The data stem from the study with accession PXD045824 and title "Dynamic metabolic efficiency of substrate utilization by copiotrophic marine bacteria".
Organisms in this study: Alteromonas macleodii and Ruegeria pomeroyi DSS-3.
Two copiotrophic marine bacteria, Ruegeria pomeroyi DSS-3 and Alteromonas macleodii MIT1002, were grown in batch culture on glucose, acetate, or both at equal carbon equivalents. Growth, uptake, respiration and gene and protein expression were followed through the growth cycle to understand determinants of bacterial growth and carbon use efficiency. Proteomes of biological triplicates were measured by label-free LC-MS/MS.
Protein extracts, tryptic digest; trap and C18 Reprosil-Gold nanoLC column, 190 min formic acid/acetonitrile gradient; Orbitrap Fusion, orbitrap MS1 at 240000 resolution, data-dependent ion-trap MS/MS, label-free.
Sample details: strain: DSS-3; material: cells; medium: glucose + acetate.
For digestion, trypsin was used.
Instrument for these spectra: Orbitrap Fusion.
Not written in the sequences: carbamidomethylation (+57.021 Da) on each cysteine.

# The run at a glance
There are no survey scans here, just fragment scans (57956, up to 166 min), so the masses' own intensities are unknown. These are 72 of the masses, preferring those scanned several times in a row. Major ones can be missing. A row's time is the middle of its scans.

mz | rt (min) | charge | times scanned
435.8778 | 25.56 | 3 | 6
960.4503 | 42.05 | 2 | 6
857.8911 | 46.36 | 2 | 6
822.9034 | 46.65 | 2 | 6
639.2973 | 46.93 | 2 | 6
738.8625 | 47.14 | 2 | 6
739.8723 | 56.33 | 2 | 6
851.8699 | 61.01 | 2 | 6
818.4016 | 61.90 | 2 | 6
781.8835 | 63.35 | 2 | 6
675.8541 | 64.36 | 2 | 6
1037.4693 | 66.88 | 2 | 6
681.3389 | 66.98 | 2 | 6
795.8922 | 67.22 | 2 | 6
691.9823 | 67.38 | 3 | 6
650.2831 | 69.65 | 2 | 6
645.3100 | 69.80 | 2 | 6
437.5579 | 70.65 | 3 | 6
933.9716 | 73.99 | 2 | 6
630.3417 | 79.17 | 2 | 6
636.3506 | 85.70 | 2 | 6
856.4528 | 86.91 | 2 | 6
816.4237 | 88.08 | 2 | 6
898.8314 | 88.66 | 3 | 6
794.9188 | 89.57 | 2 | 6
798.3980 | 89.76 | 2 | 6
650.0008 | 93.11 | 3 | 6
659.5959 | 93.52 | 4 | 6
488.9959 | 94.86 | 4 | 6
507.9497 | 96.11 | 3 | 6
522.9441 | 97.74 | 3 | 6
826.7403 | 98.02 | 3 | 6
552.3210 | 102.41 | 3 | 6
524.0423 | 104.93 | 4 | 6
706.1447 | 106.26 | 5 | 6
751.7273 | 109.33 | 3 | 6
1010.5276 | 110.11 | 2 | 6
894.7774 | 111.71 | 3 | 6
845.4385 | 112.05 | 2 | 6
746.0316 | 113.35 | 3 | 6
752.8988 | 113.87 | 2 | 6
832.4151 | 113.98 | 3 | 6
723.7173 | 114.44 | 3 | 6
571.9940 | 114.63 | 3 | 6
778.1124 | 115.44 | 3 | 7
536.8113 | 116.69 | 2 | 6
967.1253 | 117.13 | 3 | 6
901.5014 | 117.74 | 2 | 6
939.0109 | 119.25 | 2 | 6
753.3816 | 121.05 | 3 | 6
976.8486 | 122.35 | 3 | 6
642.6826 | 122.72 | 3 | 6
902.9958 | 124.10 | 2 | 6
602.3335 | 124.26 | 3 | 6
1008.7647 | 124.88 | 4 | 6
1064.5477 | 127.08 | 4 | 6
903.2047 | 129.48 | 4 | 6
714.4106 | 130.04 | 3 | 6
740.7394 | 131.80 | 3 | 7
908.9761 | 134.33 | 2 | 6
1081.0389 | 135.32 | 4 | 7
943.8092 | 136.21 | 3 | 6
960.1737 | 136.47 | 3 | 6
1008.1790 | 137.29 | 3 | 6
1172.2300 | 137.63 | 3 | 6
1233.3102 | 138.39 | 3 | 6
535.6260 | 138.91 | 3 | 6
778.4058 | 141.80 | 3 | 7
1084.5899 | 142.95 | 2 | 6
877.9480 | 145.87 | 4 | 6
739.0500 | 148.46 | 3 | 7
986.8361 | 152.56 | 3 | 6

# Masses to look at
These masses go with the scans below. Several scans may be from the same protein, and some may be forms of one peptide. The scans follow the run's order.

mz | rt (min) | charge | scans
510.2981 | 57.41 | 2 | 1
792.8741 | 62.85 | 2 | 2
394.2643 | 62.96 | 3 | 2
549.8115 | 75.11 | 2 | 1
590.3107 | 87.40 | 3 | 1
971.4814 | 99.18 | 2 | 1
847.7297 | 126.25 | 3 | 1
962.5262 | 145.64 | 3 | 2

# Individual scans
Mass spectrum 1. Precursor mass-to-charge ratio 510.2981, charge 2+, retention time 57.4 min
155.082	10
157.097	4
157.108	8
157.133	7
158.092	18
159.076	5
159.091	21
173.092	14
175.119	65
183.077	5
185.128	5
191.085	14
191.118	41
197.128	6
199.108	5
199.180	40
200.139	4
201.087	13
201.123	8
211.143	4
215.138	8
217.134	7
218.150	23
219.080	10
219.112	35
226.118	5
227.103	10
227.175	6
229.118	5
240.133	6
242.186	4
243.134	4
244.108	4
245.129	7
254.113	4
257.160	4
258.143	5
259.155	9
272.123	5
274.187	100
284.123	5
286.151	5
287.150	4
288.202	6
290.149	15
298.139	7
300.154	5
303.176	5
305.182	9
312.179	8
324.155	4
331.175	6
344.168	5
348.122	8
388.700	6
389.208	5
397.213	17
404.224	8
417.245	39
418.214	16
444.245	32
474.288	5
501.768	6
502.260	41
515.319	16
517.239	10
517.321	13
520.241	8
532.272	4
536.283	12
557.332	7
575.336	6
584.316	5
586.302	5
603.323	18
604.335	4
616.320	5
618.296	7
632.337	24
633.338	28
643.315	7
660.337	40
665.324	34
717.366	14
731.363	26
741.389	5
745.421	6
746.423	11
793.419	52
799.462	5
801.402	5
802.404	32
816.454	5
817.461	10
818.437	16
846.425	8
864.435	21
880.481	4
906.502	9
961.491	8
Top candidate: IIKEFDVR, probability 99%
What each peak is: y(1)-H2O 157.108, y(1)-NH3 158.092, y(1) 175.119, a(2) 199.180, b(2) 227.175, y(2)-NH3 257.160, y(2) 274.187, y(6)-NH3²⁺ 388.700, y(6)²⁺ 397.213, int KEFD 520.241, y(4) 536.283, y(5) 665.324, y(6) 793.419, y(7) 906.502
Further peaks fit a co-eluting peptide: EAALDLTQR/2 at m/z 508.77, with b(2) 201.087, b(3) 272.123, y(2) 303.176, y(3) 404.224, y(5) 632.337, y(6) 745.421, y(7) 816.454

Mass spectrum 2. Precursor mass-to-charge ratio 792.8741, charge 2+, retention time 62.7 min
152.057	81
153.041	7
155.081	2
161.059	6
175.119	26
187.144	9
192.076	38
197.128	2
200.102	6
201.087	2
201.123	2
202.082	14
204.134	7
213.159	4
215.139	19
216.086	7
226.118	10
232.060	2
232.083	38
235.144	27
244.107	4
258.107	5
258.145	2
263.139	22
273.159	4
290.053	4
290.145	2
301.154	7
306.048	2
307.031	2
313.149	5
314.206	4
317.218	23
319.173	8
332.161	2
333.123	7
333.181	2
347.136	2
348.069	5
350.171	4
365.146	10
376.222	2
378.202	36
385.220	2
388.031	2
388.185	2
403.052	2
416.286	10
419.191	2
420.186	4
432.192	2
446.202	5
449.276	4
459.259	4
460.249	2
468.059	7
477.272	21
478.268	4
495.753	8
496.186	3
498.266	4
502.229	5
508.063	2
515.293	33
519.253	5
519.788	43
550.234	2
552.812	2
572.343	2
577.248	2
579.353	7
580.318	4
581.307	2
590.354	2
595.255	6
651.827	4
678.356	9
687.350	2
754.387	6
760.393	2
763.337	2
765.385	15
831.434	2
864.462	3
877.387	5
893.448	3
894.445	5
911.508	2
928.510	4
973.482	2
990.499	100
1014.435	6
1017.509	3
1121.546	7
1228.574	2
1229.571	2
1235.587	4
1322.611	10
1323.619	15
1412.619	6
Top candidate: VYSNMPQSYPVSGR, probability 99%
What each peak is: y(1) 175.119, a(2) 235.144, b(2) 263.139, int PQS 313.149, y(3) 319.173, b(3)-H2O 332.161, int SNM 333.123, int YSN-H2O 347.136, b(3) 350.171, int YSN 365.146, b(4)-H2O 446.202, y(9)²⁺ 495.753, int YSNM 496.186, y(5)-NH3 498.266, y(5) 515.293, b(5)-H2O 577.248, b(5) 595.255, y(6) 678.356, y(7) 765.385, y(8) 893.448, y(9) 990.499, y(10) 1121.546, y(11) 1235.587, y(12) 1322.611, y(12) iso1 1323.619
Further peaks fit a co-eluting peptide: AEGVTLHNWSAEDR/2 at m/z 792.87, with b(2) 201.087, b(3) 258.107, y(2) 290.145, y(3) 419.191, y(6) 763.337, y(8) 1014.435, y(10) 1228.574

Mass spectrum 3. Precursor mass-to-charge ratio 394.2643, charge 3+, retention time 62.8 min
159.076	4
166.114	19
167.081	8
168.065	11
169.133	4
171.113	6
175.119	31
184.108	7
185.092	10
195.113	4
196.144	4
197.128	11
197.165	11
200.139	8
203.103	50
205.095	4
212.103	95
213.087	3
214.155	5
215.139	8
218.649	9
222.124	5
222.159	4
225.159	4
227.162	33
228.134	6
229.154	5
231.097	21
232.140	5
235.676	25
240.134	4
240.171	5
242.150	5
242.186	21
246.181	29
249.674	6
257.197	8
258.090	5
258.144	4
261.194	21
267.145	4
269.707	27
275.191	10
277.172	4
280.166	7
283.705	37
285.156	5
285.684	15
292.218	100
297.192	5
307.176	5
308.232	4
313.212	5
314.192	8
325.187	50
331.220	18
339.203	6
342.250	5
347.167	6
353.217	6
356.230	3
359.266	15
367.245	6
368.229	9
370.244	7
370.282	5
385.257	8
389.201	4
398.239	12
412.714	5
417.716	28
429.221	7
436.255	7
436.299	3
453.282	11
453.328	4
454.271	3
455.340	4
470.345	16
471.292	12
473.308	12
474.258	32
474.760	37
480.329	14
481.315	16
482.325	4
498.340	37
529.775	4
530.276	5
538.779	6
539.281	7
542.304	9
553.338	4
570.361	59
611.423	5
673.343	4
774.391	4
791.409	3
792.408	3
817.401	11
Top candidate: ILAKSGLPIIR, probability 90%
What each peak is: y(1) 175.119, y(4)²⁺ 249.674, b(6)-NH3²⁺ 277.172, b(6)²⁺ 285.684, y(4)-H2O 480.329, y(4)-NH3 481.315, y(4) 498.340, b(6)-NH3 553.338, b(6) 570.361, y(5) 611.423

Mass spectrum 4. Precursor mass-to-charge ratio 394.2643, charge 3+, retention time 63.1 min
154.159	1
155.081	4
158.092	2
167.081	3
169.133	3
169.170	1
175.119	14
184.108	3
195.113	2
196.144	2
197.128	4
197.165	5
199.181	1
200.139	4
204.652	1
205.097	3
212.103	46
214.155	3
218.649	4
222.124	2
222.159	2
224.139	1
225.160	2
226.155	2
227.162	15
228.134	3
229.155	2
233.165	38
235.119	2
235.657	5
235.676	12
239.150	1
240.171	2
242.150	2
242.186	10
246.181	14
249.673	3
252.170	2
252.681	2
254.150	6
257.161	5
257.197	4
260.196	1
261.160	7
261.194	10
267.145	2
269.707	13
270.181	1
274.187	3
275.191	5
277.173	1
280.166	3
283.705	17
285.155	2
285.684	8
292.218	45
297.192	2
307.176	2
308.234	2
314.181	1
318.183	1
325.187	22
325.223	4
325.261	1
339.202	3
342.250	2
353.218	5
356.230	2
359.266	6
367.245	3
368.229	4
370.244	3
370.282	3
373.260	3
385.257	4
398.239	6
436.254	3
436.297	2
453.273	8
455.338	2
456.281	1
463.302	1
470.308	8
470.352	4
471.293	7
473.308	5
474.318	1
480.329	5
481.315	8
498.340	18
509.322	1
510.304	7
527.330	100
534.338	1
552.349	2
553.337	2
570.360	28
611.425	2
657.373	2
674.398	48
The same precursor as scan 3 and at about the same time. Shared peaks include that scan's b(6), b(6)²⁺, y(1), y(4), y(4)²⁺ and y(5).
Top candidate: ILAKSGLPIIR, probability 90%
What each peak is: y(1)-NH3 158.092, y(1) 175.119, a(2) 199.181, b(4)-H2O²⁺ 204.652, y(4)²⁺ 249.673, b(6)-NH3²⁺ 277.173, b(6)²⁺ 285.684, y(4)-H2O 480.329, y(4)-NH3 481.315, y(4) 498.340, b(6)-H2O 552.349, b(6)-NH3 553.337, b(6) 570.360, y(5) 611.425
Further peaks fit a co-eluting peptide: IFGPVVR/2 at m/z 394.24, with b(2) 261.160, y(2) 274.187, b(3) 318.183, y(4) 470.308, y(5) 527.330, y(6) 674.398

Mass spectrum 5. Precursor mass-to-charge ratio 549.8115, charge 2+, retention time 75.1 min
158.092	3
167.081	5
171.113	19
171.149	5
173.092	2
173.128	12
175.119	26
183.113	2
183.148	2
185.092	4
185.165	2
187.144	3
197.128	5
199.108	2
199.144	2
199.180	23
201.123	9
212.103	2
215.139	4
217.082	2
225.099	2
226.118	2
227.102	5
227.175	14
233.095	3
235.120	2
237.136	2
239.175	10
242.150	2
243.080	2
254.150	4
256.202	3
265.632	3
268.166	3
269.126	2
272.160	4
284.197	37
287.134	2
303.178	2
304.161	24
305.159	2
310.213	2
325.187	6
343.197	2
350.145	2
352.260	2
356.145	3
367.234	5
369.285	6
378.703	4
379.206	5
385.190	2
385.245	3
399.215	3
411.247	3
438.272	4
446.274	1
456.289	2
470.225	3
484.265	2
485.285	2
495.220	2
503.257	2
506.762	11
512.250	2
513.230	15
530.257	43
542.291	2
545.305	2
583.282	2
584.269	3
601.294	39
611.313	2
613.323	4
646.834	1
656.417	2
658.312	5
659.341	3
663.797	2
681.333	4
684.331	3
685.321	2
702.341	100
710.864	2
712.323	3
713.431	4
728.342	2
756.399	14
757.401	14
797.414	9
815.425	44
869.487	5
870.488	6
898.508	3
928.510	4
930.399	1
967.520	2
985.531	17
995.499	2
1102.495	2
Top candidate: LGLLTAPEER, probability 99%
What each peak is: y(1)-NH3 158.092, b(2) 171.113, int TA 173.092, y(1) 175.119, int LT-CO 187.144, int LT-H2O 197.128, int PE-CO 199.108, int LL-CO 199.180, int LT 215.139, int PE 227.102, int LL 227.175, a(3) 256.202, b(3) 284.197, y(2)-NH3 287.134, y(2) 304.161, int PEE 356.145, int GLLT 385.245, y(7)-H2O²⁺ 399.215, y(9)-H2O²⁺ 484.265, y(4)-H2O 512.250, y(4)-NH3 513.230, y(4) 530.257, y(5)-H2O 583.282, y(5)-NH3 584.269, y(5) 601.294, y(6)-H2O 684.331, y(6)-NH3 685.321, y(6) 702.341, y(7)-H2O 797.414, y(7) 815.425, y(8) 928.510, y(9)-H2O 967.520, y(9) 985.531

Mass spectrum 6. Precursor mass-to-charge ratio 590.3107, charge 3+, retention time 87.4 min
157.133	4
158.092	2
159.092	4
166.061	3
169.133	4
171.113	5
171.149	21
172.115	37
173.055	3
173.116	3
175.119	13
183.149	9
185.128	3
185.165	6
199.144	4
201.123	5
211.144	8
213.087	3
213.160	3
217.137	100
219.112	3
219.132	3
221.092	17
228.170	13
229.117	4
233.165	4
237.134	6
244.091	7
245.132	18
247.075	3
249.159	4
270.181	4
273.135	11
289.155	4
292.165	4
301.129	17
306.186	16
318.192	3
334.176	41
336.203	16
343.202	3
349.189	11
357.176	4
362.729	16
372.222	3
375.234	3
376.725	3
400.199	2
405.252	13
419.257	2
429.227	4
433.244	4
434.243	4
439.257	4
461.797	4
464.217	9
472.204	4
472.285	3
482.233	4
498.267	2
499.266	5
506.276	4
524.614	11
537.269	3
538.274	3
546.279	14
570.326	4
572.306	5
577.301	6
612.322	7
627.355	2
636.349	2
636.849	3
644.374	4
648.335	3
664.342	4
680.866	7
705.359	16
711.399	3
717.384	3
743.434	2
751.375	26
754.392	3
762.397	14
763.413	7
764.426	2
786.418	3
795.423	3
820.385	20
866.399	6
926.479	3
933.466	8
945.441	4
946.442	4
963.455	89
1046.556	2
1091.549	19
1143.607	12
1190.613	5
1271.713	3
Top candidate: MIYGLVKPDSGTMSLR with an M+1 precursor, probability 98%
What each peak is: y(1)-NH3 158.092, int GL 171.113, y(1) 175.119, int LV-CO 185.165, int SL 201.123, int PD 213.087, int LV 213.160, a(2) 217.137, int YG 221.092, int VK 228.170, b(2) 245.132, int GLV 270.181, int IYG 334.176, y(3) 375.234, int YGLV 433.244, y(9)²⁺ 482.233, y(4) 506.276, y(10)-H2O²⁺ 537.269, y(10)²⁺ 546.279, y(6) 664.342, y(13)²⁺ 680.866, y(7) 751.375, y(14)²⁺ 762.397, y(8) 866.399, y(9)-H2O 945.441, y(9)-H2O iso1 946.442, y(9) 963.455, y(10) 1091.549, y(11) 1190.613

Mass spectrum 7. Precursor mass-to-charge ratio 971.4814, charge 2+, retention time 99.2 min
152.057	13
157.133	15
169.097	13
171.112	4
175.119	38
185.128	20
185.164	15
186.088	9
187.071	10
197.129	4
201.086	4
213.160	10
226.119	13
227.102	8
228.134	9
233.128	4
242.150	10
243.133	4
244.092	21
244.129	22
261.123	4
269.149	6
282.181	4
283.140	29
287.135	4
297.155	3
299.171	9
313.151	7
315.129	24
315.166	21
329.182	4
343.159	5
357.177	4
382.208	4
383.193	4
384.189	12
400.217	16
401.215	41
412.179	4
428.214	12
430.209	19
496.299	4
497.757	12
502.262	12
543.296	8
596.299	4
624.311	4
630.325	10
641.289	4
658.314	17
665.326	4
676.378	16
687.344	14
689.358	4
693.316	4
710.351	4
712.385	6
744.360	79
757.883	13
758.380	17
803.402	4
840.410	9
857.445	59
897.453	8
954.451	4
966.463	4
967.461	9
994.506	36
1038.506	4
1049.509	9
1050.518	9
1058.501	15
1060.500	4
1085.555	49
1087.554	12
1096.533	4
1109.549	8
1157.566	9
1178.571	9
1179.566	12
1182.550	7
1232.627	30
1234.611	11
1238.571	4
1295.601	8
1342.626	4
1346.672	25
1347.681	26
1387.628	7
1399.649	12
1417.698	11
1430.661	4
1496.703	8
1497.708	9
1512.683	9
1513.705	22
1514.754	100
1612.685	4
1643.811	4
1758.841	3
Top candidate: LAGGEPANFLDIGGGATPER, probability 90%
What each peak is: a(2) 157.133, int PA 169.097, int IG 171.112, y(1) 175.119, b(2) 185.128, int AN 186.088, int GE 187.071, int EP 227.102, int IGG 228.134, b(3) 242.150, int GGE 244.092, int PAN 283.140, y(2)-NH3 287.135, b(4) 299.171, int AGGE 315.129, int DIGG 343.159, y(3)-NH3 384.189, a(5) 400.217, y(3) 401.215, b(5) 428.214, int PANF 430.209, y(4) 502.262, int PANFL 543.296, b(7) 596.299, y(6) 630.325, y(13)-NH3²⁺ 665.326, y(7) 687.344, b(8)-NH3 693.316, b(8) 710.351, y(8) 744.360, y(15)²⁺ 757.883, y(15)²⁺ iso1 758.380, y(9)-NH3 840.410, y(9) 857.445, y(10)-H2O 954.451, y(11) 1085.555, y(12) 1232.627, y(13) 1346.672, y(13) iso1 1347.681, y(14) 1417.698, y(15) 1514.754, y(16) 1643.811

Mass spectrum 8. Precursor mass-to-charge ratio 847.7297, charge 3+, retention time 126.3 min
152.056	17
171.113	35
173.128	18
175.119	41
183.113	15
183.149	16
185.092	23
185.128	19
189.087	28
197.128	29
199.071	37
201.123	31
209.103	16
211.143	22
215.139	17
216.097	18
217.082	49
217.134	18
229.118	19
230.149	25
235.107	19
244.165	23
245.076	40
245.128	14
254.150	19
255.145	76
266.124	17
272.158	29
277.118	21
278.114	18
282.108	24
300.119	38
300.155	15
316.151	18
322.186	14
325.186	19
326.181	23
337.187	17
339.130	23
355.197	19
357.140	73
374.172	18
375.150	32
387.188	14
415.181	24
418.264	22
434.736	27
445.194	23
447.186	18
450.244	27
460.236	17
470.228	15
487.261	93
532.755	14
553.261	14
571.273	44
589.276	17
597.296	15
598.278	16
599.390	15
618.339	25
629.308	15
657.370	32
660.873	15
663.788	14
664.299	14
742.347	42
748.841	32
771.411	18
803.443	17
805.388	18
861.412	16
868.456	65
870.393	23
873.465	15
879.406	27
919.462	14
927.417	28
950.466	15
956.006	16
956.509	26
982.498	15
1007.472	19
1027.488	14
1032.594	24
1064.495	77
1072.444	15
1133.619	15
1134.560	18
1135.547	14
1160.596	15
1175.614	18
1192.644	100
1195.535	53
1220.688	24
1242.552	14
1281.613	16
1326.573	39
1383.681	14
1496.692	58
Top candidate: DTTGLTVDEIGLMMGGAHGMEVAHV, probability 99%
What each peak is: a(2) 189.087, b(2)-H2O 199.071, b(2) 217.082, int TGL-H2O 254.150, y(2) 255.145, int GAH 266.124, int TGL 272.158, b(3)-H2O 300.119, int EIG 300.155, int TVD 316.151, y(3) 326.181, b(4)-H2O 357.140, b(4) 375.150, int DEIG 415.181, int TVDE 445.194, b(5)-H2O 470.228, y(11)²⁺ 532.755, b(6)-H2O 571.273, b(6) 589.276, y(12)²⁺ 598.278, y(13)²⁺ 663.788, y(7) 742.347, y(15)²⁺ 748.841, y(16)²⁺ 805.388, y(8)-H2O 861.412, y(8) 879.406, y(18)²⁺ 927.417, y(9) 950.466, y(10) 1007.472, y(20)²⁺ 1027.488, y(11) 1064.495, y(12) 1195.535, y(13) 1326.573, y(15) 1496.692

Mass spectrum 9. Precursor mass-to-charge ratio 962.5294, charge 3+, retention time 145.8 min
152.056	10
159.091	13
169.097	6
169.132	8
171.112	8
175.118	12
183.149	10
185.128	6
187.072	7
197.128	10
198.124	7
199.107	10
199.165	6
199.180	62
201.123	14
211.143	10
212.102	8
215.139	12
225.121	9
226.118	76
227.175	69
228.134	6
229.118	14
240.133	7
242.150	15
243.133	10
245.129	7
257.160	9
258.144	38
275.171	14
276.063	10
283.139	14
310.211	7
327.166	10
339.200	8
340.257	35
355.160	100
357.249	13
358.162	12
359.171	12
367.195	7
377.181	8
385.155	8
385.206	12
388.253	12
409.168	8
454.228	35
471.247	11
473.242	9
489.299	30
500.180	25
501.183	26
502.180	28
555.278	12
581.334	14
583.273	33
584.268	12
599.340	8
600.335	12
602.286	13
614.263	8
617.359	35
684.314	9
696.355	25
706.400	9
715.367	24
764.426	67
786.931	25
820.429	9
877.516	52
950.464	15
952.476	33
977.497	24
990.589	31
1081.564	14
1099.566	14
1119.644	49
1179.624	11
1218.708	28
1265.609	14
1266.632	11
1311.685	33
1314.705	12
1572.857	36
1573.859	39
Top candidate: LLIMDEPTSVLTPQEVEILFQTLQK, probability 90%
What each peak is: a(2) 199.180, b(2) 227.175, y(2)-H2O 257.160, y(2)-NH3 258.144, y(2) 275.171, int TPQ 327.166, b(3) 340.257, int PQE 355.160, int EVE 358.162, int FQT-H2O 359.171, int FQT 377.181, int PTSV 385.206, y(3) 388.253, int PQEV 454.228, int LIMD 473.242, y(4) 489.299, int PQEVE 583.273, int PTSVLT 599.340, y(5)-NH3 600.335, y(5) 617.359, int PQEVEI 696.355, b(6) 715.367, y(6) 764.426, y(13)²⁺ 786.931, y(7) 877.516, y(8) 990.589, b(10)-H2O 1081.564, b(10) 1099.566, y(9) 1119.644, y(10) 1218.708, y(13) 1572.857, y(13) iso1 1573.859

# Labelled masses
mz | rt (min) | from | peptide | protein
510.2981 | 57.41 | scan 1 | IIKEFDVR | Sugar ABC transporter, ATP-binding protein (Q5LVP9)
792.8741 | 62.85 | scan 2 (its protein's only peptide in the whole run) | VYSNMPQSYPVSGR | GAF domain-containing protein (Q5LLW9) (rests on one peptide)
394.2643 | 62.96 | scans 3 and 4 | ILAKSGLPIIR | sucC
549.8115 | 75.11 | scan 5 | LGLLTAPEER | Sugar ABC transporter, ATP-binding protein (Q5LVP9)
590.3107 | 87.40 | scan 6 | MIYGLVKPDSGTMSLR with an M+1 precursor | Sugar ABC transporter, ATP-binding protein (Q5LVP9)
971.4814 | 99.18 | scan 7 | LAGGEPANFLDIGGGATPER | sucC
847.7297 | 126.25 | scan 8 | DTTGLTVDEIGLMMGGAHGMEVAHV | Sugar ABC transporter, ATP-binding protein (Q5LVP9)
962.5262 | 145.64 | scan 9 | LLIMDEPTSVLTPQEVEILFQTLQK | Sugar ABC transporter, ATP-binding protein (Q5LVP9)

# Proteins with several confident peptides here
- Scans 1, 5, 6, 8 and 9: 5 peptides of Sugar ABC transporter, ATP-binding protein (SPO0651, Q5LVP9). These scans cover residues 50-65, 158-182, 329-338, 381-388 and 481-505 of its 505 residues.
- Scans 3, 4 and 7: 2 peptides of Succinate--CoA ligase [ADP-forming] subunit beta (sucC, Q5LT46). These scans cover residues 278-297 and 360-370 of its 399 residues.